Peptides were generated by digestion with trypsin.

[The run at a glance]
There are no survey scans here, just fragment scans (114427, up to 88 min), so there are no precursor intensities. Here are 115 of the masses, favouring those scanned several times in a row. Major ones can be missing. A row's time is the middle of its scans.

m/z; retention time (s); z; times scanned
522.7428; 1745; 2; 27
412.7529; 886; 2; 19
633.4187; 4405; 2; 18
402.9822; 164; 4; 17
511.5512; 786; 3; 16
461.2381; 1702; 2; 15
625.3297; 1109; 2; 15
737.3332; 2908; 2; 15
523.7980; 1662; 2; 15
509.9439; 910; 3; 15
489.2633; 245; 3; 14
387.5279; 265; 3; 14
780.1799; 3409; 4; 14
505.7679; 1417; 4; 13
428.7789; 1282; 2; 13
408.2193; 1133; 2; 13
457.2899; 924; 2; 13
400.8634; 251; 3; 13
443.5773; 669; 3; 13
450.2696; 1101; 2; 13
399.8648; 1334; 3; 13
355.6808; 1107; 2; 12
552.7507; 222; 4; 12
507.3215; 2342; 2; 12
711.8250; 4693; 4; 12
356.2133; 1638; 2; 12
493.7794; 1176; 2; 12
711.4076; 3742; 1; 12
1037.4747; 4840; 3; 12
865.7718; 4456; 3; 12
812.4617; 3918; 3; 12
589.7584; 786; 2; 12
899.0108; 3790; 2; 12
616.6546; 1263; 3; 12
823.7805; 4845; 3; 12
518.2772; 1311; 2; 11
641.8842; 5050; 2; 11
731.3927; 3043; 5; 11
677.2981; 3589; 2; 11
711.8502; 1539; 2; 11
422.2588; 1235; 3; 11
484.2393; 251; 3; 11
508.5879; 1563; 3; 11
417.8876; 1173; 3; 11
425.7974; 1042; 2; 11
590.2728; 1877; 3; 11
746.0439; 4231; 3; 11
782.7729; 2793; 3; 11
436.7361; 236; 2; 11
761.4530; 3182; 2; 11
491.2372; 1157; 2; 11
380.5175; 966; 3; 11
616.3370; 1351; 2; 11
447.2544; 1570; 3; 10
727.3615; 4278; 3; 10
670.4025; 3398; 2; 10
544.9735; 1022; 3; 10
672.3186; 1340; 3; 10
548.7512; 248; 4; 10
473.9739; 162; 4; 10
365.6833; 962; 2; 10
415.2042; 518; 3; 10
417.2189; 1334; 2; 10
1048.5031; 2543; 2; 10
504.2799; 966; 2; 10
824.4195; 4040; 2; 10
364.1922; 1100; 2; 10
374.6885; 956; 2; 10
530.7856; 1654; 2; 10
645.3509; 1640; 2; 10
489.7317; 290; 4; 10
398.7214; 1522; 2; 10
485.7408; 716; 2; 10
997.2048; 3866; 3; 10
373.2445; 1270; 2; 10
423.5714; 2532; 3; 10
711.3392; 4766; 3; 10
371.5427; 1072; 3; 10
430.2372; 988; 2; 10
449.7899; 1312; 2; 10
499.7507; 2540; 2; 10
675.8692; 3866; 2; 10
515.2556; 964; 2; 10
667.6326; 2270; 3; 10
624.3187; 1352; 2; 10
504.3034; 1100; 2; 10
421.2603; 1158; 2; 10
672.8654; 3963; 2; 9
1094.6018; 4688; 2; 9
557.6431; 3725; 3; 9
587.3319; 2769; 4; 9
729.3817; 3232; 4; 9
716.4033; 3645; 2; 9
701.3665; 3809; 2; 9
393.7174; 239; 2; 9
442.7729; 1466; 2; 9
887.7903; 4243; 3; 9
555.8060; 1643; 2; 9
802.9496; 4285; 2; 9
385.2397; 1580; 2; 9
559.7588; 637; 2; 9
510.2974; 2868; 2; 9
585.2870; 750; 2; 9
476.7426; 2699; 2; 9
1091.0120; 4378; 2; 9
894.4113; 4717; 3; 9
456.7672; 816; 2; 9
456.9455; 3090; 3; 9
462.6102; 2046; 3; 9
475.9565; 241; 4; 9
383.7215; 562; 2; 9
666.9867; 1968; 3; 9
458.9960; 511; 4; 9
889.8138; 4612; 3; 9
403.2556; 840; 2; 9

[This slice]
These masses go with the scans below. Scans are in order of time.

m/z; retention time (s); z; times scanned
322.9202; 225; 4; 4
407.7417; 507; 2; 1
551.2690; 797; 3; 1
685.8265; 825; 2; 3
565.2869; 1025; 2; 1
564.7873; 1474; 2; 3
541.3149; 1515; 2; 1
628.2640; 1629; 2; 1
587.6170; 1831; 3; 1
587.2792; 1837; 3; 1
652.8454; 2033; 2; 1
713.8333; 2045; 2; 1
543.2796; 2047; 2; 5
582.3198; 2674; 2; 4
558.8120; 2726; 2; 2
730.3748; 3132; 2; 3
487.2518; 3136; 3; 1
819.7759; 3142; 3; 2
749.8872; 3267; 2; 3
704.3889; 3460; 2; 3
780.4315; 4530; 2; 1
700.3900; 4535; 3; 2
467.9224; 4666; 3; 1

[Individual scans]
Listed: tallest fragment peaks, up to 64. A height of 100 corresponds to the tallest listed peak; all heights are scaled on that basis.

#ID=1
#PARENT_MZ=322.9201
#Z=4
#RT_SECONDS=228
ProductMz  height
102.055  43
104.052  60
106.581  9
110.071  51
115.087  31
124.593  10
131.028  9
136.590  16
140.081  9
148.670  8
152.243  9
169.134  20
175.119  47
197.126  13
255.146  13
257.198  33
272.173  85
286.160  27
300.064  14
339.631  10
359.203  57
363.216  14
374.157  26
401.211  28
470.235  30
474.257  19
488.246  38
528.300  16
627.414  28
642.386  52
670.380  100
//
Candidates, best first: {"KHHAPVMESPR": "99%"}
Fragment assignments: [(175.12, "y(1)+"), (272.17, "y(2)+"), (136.59, "y(2)++"), (359.20, "y(3)+"), (488.25, "y(4)+"), (474.26, "b(4)+"), (286.16, "b(5)++"), (670.38, "b(6)+"), (401.21, "b(7)++"), (255.15, "y(2)-NH3+"), (470.24, "y(4)-H2O+"), (642.39, "a(6)+"), (102.06, "immonium E"), (104.05, "immonium M"), (110.07, "immonium H")]

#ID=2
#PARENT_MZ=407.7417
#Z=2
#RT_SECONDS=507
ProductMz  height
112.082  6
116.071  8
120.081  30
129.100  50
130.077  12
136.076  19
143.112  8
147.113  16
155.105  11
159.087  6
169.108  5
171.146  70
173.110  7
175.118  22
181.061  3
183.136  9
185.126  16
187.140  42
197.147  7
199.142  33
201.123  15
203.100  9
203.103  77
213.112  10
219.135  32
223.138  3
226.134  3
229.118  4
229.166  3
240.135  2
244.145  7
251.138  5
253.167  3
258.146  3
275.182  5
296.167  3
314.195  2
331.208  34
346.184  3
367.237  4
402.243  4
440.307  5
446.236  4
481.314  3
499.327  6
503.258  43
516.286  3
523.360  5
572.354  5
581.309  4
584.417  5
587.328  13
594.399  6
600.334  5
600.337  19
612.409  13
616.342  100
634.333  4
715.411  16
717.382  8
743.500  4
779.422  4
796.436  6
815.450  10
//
Candidates, best first: {"VVIGDGVR": "99%"}
Fragment assignments: [(175.12, "y(1)+"), (331.21, "y(3)+"), (446.24, "y(4)+"), (503.26, "y(5)+"), (616.34, "y(6)+"), (715.41, "y(7)+"), (199.14, "b(2)+"), (171.15, "a(2)+")]

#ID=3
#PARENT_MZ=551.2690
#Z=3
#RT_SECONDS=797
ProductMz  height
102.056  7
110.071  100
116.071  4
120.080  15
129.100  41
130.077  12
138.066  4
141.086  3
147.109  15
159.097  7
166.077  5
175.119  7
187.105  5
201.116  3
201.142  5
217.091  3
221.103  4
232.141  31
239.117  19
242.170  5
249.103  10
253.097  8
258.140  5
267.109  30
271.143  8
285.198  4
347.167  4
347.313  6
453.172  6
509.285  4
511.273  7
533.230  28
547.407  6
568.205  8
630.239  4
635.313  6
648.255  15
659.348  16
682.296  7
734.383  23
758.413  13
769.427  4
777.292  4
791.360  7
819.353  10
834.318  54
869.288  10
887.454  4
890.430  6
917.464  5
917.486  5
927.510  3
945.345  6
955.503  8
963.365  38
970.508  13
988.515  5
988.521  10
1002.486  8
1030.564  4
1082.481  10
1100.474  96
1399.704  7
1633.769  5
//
Candidates, best first: {"HDKWDHVVRPESF": "70%"}
Fragment assignments: [(635.31, "y(5)+"), (734.38, "y(6)+"), (970.51, "y(8)+"), (253.10, "b(2)+"), (682.30, "b(5)+"), (819.35, "b(6)+"), (1399.70, "b(11)+"), (791.36, "a(6)+"), (102.06, "immonium E"), (110.07, "immonium H"), (120.08, "immonium F")]

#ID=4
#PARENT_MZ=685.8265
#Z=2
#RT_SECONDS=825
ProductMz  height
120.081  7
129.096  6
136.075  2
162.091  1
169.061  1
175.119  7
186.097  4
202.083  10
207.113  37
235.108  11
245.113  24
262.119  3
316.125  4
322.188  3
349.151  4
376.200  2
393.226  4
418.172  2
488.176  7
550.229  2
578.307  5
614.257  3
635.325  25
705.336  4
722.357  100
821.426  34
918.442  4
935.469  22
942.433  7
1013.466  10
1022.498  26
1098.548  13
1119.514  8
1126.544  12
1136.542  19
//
Candidates, best first: {"SFNSNVSGGQAFR": "99%"}
Fragment assignments: [(175.12, "y(1)+"), (322.19, "y(2)+"), (393.23, "y(3)+"), (578.31, "y(5)+"), (635.33, "y(6)+"), (722.36, "y(7)+"), (821.43, "y(8)+"), (935.47, "y(9)+"), (1022.50, "y(10)+"), (1136.54, "y(11)+"), (235.11, "b(2)+"), (349.15, "b(3)+"), (550.23, "b(5)+"), (376.20, "y(3)-NH3+"), (705.34, "y(7)-NH3+"), (918.44, "y(9)-NH3+"), (1119.51, "y(11)-NH3+"), (418.17, "b(4)-H2O+"), (207.11, "a(2)+"), (202.08, "int. NS"), (262.12, "int. FN"), (316.13, "int. NSN"), (120.08, "immonium F")]

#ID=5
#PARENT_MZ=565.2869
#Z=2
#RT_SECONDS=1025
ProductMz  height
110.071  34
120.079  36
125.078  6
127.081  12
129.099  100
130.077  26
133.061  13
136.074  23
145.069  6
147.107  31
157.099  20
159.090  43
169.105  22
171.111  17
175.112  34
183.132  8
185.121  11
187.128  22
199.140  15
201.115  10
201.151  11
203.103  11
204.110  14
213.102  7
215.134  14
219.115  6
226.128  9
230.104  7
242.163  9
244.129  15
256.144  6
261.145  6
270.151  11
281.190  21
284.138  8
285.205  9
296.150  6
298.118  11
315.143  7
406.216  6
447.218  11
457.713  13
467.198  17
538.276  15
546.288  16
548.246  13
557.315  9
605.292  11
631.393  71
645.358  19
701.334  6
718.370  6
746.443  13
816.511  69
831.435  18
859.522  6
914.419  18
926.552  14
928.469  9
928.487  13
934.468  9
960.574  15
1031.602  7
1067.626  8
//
Candidates, best first: {"NSPWVVN[Deamidated]NAK": "55%", "NSPWVVNN[Deamidated]AK": "30%"}
The doubt is over which residue is modified.
Fragment assignments for the leading candidate: [(447.22, "y(4)+"), (546.29, "y(5)+"), (645.36, "y(6)+"), (831.44, "y(7)+"), (928.49, "y(8)+"), (159.09, "immonium W")]

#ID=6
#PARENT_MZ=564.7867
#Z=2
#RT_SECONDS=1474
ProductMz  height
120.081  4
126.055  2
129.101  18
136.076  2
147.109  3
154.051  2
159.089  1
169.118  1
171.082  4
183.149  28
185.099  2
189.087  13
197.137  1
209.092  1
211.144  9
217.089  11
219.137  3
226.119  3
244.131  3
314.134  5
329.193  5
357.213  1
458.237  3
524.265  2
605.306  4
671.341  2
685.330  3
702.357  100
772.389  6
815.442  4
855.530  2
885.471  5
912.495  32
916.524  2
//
Candidates, best first: {"SEPIPFEGPR": "99%"}
Fragment assignments: [(329.19, "y(3)+"), (458.24, "y(4)+"), (605.31, "y(5)+"), (702.36, "y(6)+"), (815.44, "y(7)+"), (912.50, "y(8)+"), (314.13, "b(3)+"), (671.34, "b(6)+"), (685.33, "y(6)-NH3+"), (189.09, "a(2)+"), (183.15, "int. PI-CO"), (211.14, "int. PI"), (120.08, "immonium F")]

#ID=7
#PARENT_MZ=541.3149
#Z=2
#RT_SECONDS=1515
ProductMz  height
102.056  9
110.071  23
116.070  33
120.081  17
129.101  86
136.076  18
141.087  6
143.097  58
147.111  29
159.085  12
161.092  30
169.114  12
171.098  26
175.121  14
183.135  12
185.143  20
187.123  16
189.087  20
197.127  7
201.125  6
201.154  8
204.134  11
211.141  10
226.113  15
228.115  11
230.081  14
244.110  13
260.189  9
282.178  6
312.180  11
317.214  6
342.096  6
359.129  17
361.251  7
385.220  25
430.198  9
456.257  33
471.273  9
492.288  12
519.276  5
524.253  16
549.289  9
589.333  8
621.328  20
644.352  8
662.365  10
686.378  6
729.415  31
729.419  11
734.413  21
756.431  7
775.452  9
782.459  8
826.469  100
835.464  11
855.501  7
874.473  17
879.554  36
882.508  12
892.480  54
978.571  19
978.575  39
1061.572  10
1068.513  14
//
Candidates, best first: {"AALPPLVESGK": "75%"}
Fragment assignments: [(147.11, "y(1)+"), (204.13, "y(2)+"), (519.28, "y(5)+"), (729.42, "y(7)+"), (826.47, "y(8)+"), (129.10, "y(1)-H2O+"), (102.06, "immonium E")]

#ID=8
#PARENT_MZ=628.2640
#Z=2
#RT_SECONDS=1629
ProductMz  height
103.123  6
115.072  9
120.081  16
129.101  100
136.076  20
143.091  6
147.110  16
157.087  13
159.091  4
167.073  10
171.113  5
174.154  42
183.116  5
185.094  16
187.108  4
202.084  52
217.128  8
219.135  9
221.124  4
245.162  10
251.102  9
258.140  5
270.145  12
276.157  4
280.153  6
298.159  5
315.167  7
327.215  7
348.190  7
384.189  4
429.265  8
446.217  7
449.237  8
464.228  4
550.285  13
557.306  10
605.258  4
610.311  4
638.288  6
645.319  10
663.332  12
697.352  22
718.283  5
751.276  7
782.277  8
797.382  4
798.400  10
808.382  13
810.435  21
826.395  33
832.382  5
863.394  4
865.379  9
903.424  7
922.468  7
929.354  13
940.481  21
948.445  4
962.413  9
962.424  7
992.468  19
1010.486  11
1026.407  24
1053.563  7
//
Candidates, best first: {"DLPFEM[Oxidation]DDEK isolated at M+1": "85%"}
Fragment assignments: [(276.16, "y(2)+"), (782.28, "y(6)+"), (929.35, "y(7)+"), (1026.41, "y(8)+"), (129.10, "y(1)-H2O+"), (258.14, "y(2)-H2O+"), (962.41, "y(8)-CH4SO+"), (120.08, "immonium F")]

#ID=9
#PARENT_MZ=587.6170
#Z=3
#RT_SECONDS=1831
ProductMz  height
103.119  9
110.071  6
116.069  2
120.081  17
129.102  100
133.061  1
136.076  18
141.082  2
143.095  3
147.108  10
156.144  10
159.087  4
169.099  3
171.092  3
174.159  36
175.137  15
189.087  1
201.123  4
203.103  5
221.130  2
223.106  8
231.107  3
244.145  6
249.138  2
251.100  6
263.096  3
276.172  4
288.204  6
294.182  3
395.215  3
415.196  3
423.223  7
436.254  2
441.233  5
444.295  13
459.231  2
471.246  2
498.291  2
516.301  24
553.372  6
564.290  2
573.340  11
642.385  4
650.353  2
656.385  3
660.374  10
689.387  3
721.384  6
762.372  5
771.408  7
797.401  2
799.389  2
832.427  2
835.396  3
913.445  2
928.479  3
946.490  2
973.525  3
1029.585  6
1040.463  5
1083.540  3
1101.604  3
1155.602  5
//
Candidates, best first: {"FKLEEDYDM[Oxidation]EGVLR isolated at M+1": "80%"}
Fragment assignments: [(288.20, "y(2)+"), (444.30, "y(4)+"), (573.34, "y(5)+"), (835.40, "y(7)+"), (276.17, "b(2)+"), (762.37, "b(6)+"), (1040.46, "b(8)+"), (771.41, "y(7)-CH4SO+"), (120.08, "immonium F"), (136.08, "immonium Y")]

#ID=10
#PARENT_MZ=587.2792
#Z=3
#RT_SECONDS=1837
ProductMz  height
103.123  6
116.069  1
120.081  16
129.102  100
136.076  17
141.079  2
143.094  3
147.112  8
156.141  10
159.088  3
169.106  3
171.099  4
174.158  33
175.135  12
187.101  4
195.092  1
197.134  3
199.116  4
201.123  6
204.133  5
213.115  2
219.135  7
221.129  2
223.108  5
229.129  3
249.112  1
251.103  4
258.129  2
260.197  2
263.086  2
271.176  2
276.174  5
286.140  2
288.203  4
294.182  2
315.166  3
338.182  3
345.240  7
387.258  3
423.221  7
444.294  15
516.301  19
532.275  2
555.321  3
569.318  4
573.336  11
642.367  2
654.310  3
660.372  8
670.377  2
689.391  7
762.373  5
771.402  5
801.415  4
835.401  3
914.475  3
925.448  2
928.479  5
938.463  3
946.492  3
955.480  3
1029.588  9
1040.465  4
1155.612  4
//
Candidates, best first: {"FKLEEDYDM[Oxidation]EGVLR": "99%"}
Fragment assignments: [(288.20, "y(2)+"), (444.29, "y(4)+"), (573.34, "y(5)+"), (835.40, "y(7)+"), (276.17, "b(2)+"), (762.37, "b(6)+"), (925.45, "b(7)+"), (1040.47, "b(8)+"), (271.18, "y(2)-NH3+"), (555.32, "y(5)-H2O+"), (771.40, "y(7)-CH4SO+"), (315.17, "b(5)-H2O++"), (286.14, "int. EGV"), (120.08, "immonium F"), (136.08, "immonium Y")]

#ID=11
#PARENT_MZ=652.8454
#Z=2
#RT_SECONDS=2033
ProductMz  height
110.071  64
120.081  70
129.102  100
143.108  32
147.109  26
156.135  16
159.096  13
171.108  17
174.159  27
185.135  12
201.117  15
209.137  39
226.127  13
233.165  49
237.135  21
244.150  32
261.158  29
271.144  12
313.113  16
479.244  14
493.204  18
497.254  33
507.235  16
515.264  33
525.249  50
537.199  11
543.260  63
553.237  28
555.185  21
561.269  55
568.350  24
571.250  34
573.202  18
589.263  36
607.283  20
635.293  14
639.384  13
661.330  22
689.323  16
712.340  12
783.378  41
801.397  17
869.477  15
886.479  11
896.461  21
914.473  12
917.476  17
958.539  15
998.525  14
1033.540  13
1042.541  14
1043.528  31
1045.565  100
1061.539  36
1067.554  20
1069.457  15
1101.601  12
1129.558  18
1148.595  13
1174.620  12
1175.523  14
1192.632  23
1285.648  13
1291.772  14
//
Candidates, best first: {"HVEQAFALFNK isolated at M+1": "60%"}
Fragment assignments: [(261.16, "y(2)+"), (1067.55, "y(9)+"), (237.14, "b(2)+"), (712.34, "b(6)+"), (783.38, "b(7)+"), (896.46, "b(8)+"), (1043.53, "b(9)+"), (129.10, "y(1)-H2O+"), (209.14, "a(2)+"), (110.07, "immonium H"), (120.08, "immonium F")]

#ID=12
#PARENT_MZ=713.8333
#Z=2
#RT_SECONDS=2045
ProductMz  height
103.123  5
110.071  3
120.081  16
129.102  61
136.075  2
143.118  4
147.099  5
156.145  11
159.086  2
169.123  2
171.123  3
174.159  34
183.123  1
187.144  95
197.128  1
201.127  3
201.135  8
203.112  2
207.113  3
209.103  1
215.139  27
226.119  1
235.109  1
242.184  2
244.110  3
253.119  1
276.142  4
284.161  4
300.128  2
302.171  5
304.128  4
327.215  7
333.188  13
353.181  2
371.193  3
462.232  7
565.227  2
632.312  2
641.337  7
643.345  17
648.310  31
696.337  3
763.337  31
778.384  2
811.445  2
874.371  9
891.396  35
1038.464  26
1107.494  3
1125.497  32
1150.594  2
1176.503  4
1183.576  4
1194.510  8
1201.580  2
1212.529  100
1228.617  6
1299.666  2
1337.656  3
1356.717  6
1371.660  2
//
Candidates, best first: {"TLSSFQDWEGTR": "99%"}
Fragment assignments: [(333.19, "y(3)+"), (462.23, "y(4)+"), (648.31, "y(5)+"), (763.34, "y(6)+"), (891.40, "y(7)+"), (1038.46, "y(8)+"), (1125.50, "y(9)+"), (1212.53, "y(10)+"), (215.14, "b(2)+"), (302.17, "b(3)+"), (874.37, "y(7)-NH3+"), (1107.49, "y(9)-H2O+"), (1194.51, "y(10)-H2O+"), (197.13, "b(2)-H2O+"), (284.16, "b(3)-H2O+"), (371.19, "b(4)-H2O+"), (187.14, "a(2)+"), (207.11, "int. SF-CO"), (235.11, "int. SF"), (120.08, "immonium F")]

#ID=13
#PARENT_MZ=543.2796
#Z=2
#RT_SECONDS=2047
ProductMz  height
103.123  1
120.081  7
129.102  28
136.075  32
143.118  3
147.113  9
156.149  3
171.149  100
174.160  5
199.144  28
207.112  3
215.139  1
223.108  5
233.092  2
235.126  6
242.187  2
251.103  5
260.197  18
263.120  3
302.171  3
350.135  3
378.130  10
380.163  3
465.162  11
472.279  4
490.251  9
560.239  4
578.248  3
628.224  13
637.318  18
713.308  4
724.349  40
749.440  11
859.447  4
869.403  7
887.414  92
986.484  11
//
Candidates, best first: {"VVYSFDDLK": "99%"}
Fragment assignments: [(147.11, "y(1)+"), (260.20, "y(2)+"), (490.25, "y(4)+"), (637.32, "y(5)+"), (724.35, "y(6)+"), (887.41, "y(7)+"), (986.48, "y(8)+"), (199.14, "b(2)+"), (129.10, "y(1)-H2O+"), (242.19, "y(2)-H2O+"), (869.40, "y(7)-H2O+"), (171.15, "a(2)+"), (223.11, "int. YS-CO"), (233.09, "int. YS-H2O"), (251.10, "int. YS"), (350.14, "int. SFD"), (378.13, "int. FDD"), (465.16, "int. SFDD"), (120.08, "immonium F"), (136.08, "immonium Y")]

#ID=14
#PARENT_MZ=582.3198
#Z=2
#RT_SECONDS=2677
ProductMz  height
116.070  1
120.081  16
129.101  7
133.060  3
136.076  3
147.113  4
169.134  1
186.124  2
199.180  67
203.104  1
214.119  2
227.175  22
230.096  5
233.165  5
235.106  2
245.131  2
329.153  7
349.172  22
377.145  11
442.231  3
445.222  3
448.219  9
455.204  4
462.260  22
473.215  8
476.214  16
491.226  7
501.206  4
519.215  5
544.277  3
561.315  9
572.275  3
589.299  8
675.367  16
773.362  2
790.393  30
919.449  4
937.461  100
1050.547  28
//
Candidates, best first: {"ILFDNVISDK": "99%"}
Fragment assignments: [(147.11, "y(1)+"), (349.17, "y(3)+"), (462.26, "y(4)+"), (675.37, "y(6)+"), (790.39, "y(7)+"), (937.46, "y(8)+"), (1050.55, "y(9)+"), (227.18, "b(2)+"), (129.10, "y(1)-H2O+"), (773.36, "y(7)-NH3+"), (919.45, "y(8)-H2O+"), (199.18, "a(2)+"), (186.12, "int. NV-CO"), (214.12, "int. NV"), (377.15, "int. FDN"), (442.23, "int. DNVI"), (476.21, "int. FDNV"), (120.08, "immonium F")]

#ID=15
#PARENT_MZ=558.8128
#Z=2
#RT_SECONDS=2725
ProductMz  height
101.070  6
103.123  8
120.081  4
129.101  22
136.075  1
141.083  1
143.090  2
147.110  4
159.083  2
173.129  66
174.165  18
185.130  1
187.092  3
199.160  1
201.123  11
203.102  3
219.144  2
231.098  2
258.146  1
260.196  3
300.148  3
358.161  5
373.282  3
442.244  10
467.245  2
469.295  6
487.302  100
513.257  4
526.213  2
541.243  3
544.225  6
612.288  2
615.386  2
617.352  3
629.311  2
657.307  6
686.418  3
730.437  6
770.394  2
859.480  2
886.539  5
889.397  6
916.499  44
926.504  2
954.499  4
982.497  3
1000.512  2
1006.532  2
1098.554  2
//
Candidates, best first: {"TVGELEDILK": "99%"}
Fragment assignments: [(260.20, "y(2)+"), (373.28, "y(3)+"), (617.35, "y(5)+"), (730.44, "y(6)+"), (859.48, "y(7)+"), (916.50, "y(8)+"), (201.12, "b(2)+"), (258.15, "b(3)+"), (629.31, "b(6)+"), (129.10, "y(1)-H2O+"), (173.13, "a(2)+"), (358.16, "int. LED")]

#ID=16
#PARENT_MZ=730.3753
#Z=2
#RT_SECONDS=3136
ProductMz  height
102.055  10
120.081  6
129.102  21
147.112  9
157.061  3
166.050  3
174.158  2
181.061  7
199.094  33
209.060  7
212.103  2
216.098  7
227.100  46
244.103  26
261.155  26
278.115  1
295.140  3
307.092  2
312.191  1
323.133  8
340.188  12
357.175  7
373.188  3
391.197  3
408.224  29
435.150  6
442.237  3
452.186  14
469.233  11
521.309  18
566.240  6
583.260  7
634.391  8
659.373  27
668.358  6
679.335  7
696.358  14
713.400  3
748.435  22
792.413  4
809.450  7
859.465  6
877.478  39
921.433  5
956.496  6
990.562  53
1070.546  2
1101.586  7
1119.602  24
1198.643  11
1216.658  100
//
Candidates, best first: {"ENPELENLLFNK": "99%"}
Fragment assignments: [(147.11, "y(1)+"), (261.16, "y(2)+"), (408.22, "y(3)+"), (521.31, "y(4)+"), (634.39, "y(5)+"), (748.44, "y(6)+"), (877.48, "y(7)+"), (990.56, "y(8)+"), (1119.60, "y(9)+"), (1216.66, "y(10)+"), (129.10, "y(1)-H2O+"), (391.20, "y(3)-NH3+"), (859.47, "y(7)-H2O+"), (1101.59, "y(9)-H2O+"), (1198.64, "y(10)-H2O+"), (323.13, "b(3)-H2O+"), (566.24, "b(5)-NH3+"), (921.43, "b(8)-H2O+"), (102.06, "a(1)+"), (216.10, "a(2)+"), (212.10, "int. NP"), (227.10, "int. PE"), (340.19, "int. PEL"), (357.18, "int. LEN"), (469.23, "int. PELE"), (696.36, "int. PELENL"), (120.08, "immonium F")]

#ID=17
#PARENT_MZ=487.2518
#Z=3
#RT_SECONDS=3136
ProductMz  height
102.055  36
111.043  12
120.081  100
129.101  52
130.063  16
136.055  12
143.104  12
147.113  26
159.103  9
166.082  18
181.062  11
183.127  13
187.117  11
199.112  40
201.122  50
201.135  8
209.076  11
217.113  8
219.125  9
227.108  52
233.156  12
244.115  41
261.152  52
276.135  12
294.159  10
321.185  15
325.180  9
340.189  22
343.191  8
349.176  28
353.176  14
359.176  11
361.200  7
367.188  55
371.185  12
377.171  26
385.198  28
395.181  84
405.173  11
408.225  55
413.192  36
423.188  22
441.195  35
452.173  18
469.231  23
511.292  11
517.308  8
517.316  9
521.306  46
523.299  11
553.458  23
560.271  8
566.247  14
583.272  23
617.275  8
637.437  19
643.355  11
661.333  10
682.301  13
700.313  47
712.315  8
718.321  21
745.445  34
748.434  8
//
The same neutral mass as scan 16, at another charge and at about the same time. Shared peaks include that scan's y(1)+, y(2)+, y(3)+, y(4)+ and y(6)+.
Candidates, best first: {"ENPELENLLFNK": "99%"}
Fragment assignments: [(147.11, "y(1)+"), (261.15, "y(2)+"), (408.23, "y(3)+"), (521.31, "y(4)+"), (748.43, "y(6)+"), (583.27, "b(5)+"), (712.32, "b(6)+"), (129.10, "y(1)-H2O+"), (452.17, "b(4)-H2O+"), (566.25, "b(5)-NH3+"), (102.06, "a(1)+"), (340.19, "int. PEL"), (469.23, "int. PELE"), (120.08, "immonium F")]

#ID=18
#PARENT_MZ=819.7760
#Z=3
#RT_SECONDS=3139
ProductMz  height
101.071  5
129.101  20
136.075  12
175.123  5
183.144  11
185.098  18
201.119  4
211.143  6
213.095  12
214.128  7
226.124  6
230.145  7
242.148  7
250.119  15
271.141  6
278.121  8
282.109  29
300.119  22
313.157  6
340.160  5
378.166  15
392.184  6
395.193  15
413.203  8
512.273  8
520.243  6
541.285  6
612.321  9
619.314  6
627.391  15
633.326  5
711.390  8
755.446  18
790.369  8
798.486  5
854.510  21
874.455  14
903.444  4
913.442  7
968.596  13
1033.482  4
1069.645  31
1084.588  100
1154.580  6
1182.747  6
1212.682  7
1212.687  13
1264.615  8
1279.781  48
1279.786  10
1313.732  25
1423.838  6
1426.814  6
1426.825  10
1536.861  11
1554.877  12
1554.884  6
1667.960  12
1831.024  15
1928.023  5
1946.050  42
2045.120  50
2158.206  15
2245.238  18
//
Candidates, best first: {"DPSLVDYIQITKPIYVAHTAGR": "99%"}
Fragment assignments: [(541.29, "y(5)+"), (612.32, "y(6)+"), (711.39, "y(7)+"), (874.46, "y(8)+"), (1084.59, "y(10)+"), (1212.69, "y(11)+"), (1313.73, "y(12)+"), (1426.81, "y(13)+"), (1554.88, "y(14)+"), (1667.96, "y(15)+"), (1831.02, "y(16)+"), (1946.05, "y(17)+"), (2045.12, "y(18)+"), (2158.21, "y(19)+"), (2245.24, "y(20)+"), (300.12, "b(3)+"), (413.20, "b(4)+"), (512.27, "b(5)+"), (790.37, "b(7)+"), (903.44, "b(8)+"), (214.13, "y(2)-H2O+"), (1536.86, "y(14)-H2O+"), (282.11, "b(3)-H2O+"), (395.19, "b(4)-H2O+"), (211.14, "int. PI"), (242.15, "int. IQ"), (378.17, "int. VDY"), (392.18, "int. DYI"), (520.24, "int. DYIQ"), (101.07, "immonium Q"), (136.08, "immonium Y")]

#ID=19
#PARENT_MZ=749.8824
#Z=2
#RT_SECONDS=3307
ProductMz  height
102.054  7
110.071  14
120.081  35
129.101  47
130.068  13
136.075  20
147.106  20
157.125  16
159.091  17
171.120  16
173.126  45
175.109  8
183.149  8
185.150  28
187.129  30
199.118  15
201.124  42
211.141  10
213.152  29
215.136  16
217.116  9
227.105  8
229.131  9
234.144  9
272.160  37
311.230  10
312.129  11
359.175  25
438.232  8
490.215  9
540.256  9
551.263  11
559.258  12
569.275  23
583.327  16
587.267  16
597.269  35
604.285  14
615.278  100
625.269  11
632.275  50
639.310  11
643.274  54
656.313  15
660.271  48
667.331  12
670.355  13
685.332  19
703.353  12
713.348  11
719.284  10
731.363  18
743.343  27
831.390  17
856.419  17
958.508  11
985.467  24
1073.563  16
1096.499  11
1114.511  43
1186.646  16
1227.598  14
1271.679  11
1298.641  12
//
Candidates, best first: {"SLAIEELSSMGFSK": "90%"}
Fragment assignments: [(234.14, "y(2)+"), (438.23, "y(4)+"), (569.28, "y(5)+"), (656.31, "y(6)+"), (743.34, "y(7)+"), (856.42, "y(8)+"), (985.47, "y(9)+"), (1114.51, "y(10)+"), (1227.60, "y(11)+"), (1298.64, "y(12)+"), (201.12, "b(2)+"), (272.16, "b(3)+"), (129.10, "y(1)-H2O+"), (217.12, "y(2)-NH3+"), (551.26, "y(5)-H2O+"), (1096.50, "y(10)-H2O+"), (173.13, "a(2)+"), (102.05, "immonium E"), (120.08, "immonium F")]

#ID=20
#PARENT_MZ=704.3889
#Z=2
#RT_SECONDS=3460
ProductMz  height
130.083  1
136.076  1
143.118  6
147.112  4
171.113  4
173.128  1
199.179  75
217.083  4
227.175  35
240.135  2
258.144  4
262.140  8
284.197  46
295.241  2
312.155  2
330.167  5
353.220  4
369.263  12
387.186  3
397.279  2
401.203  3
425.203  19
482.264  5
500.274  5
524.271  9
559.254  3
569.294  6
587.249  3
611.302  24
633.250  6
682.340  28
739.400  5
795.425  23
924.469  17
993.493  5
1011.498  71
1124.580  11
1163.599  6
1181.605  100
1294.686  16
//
Candidates, best first: {"ILGLSELASVYDK": "99%"}
Fragment assignments: [(147.11, "y(1)+"), (262.14, "y(2)+"), (425.20, "y(3)+"), (524.27, "y(4)+"), (611.30, "y(5)+"), (682.34, "y(6)+"), (795.43, "y(7)+"), (924.47, "y(8)+"), (1011.50, "y(9)+"), (1124.58, "y(10)+"), (1181.61, "y(11)+"), (1294.69, "y(12)+"), (227.18, "b(2)+"), (284.20, "b(3)+"), (397.28, "b(4)+"), (993.49, "y(9)-H2O+"), (1163.60, "y(11)-H2O+"), (199.18, "a(2)+"), (143.12, "int. LG-CO"), (171.11, "int. LG"), (217.08, "int. SE"), (240.14, "int. GLS-H2O"), (258.14, "int. GLS"), (312.16, "int. LSE-H2O"), (330.17, "int. LSE"), (387.19, "int. GLSE"), (401.20, "int. SELA"), (136.08, "immonium Y")]

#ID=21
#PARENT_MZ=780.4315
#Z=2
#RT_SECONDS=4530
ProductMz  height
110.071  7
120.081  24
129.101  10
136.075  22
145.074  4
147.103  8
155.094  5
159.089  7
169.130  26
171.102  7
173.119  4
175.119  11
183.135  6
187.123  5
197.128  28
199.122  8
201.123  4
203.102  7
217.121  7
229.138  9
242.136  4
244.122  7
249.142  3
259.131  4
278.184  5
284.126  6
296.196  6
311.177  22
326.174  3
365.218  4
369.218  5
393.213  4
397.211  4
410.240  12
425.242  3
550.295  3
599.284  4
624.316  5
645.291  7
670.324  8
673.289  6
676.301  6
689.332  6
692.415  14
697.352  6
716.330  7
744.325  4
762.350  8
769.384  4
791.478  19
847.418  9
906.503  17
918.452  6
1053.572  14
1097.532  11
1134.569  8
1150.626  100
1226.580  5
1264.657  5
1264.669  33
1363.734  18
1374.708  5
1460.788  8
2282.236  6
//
Candidates, best first: {"VPVNPFDVSAIVFR": "99%"}
Fragment assignments: [(175.12, "y(1)+"), (692.42, "y(6)+"), (791.48, "y(7)+"), (906.50, "y(8)+"), (1053.57, "y(9)+"), (1150.63, "y(10)+"), (1264.67, "y(11)+"), (1363.73, "y(12)+"), (1460.79, "y(13)+"), (197.13, "b(2)+"), (296.20, "b(3)+"), (410.24, "b(4)+"), (769.38, "b(7)+"), (278.18, "b(3)-H2O+"), (393.21, "b(4)-NH3+"), (670.32, "int. PVNPFD"), (120.08, "immonium F")]

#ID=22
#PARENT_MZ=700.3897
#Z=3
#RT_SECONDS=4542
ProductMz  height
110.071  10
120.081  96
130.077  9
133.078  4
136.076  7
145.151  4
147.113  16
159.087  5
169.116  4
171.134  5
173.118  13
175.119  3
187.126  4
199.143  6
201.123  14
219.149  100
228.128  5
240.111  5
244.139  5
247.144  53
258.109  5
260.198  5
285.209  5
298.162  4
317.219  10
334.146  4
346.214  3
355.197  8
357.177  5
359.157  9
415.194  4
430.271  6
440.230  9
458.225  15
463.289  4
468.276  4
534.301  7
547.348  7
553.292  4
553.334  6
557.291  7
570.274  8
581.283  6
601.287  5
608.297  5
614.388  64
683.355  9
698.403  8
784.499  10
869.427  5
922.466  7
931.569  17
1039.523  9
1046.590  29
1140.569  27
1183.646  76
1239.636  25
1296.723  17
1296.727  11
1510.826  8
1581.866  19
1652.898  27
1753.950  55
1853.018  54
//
Candidates, best first: {"FVVTAADVIHDFAVPSLGIK": "99%"}
Fragment assignments: [(147.11, "y(1)+"), (260.20, "y(2)+"), (317.22, "y(3)+"), (614.39, "y(6)+"), (784.50, "y(8)+"), (931.57, "y(9)+"), (1046.59, "y(10)+"), (1183.65, "y(11)+"), (1296.73, "y(12)+"), (698.40, "y(13)++"), (1510.83, "y(14)+"), (1581.87, "y(15)+"), (1652.90, "y(16)+"), (1753.95, "y(17)+"), (1853.02, "y(18)+"), (247.14, "b(2)+"), (346.21, "b(3)+"), (219.15, "a(2)+"), (199.14, "int. VV"), (201.12, "int. VT"), (258.11, "int. AAD"), (355.20, "int. AVPS"), (357.18, "int. AADV"), (359.16, "int. TAAD"), (110.07, "immonium H"), (120.08, "immonium F")]

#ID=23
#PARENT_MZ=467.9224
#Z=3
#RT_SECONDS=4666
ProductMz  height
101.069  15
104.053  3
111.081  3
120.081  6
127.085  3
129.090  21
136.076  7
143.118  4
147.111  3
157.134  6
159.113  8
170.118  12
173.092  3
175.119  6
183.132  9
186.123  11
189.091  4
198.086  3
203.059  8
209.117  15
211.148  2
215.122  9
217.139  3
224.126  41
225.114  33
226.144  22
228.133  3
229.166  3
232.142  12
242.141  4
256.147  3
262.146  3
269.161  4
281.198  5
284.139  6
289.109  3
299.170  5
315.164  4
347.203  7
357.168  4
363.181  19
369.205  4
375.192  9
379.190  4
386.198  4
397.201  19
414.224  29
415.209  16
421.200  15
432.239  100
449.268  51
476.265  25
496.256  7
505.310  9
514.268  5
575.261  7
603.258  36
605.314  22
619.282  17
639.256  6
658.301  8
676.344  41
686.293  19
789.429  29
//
Candidates, best first: {"GASVQAVLAELMGR": "99%"}
Fragment assignments: [(175.12, "y(1)+"), (232.14, "y(2)+"), (363.18, "y(3)+"), (476.27, "y(4)+"), (605.31, "y(5)+"), (676.34, "y(6)+"), (789.43, "y(7)+"), (315.16, "b(4)+"), (514.27, "b(6)+"), (198.09, "b(3)-H2O+"), (496.26, "b(6)-H2O+"), (101.07, "a(2)+"), (299.17, "int. VQA"), (104.05, "immonium M")]

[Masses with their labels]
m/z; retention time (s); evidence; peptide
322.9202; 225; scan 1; KHHAPVMESPR
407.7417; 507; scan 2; VVIGDGVR
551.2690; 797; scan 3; HDKWDHVVRPESF (uncertain)
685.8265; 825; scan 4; SFNSNVSGGQAFR
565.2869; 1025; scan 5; NSPWVVN[Deamidated]NAK (site uncertain)
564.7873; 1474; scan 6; SEPIPFEGPR
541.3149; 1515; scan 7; AALPPLVESGK (uncertain)
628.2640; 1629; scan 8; DLPFEM[Oxidation]DDEK isolated at M+1
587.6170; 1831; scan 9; FKLEEDYDM[Oxidation]EGVLR isolated at M+1 (uncertain)
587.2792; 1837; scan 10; FKLEEDYDM[Oxidation]EGVLR
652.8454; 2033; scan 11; HVEQAFALFNK isolated at M+1 (uncertain)
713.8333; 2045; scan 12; TLSSFQDWEGTR
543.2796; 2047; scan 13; VVYSFDDLK
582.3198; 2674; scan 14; ILFDNVISDK
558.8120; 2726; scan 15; TVGELEDILK
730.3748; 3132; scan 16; ENPELENLLFNK
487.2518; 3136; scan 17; ENPELENLLFNK
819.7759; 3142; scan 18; DPSLVDYIQITKPIYVAHTAGR
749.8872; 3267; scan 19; SLAIEELSSMGFSK
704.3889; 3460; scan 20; ILGLSELASVYDK
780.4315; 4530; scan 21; VPVNPFDVSAIVFR
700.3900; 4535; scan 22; FVVTAADVIHDFAVPSLGIK
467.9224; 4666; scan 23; GASVQAVLAELMGR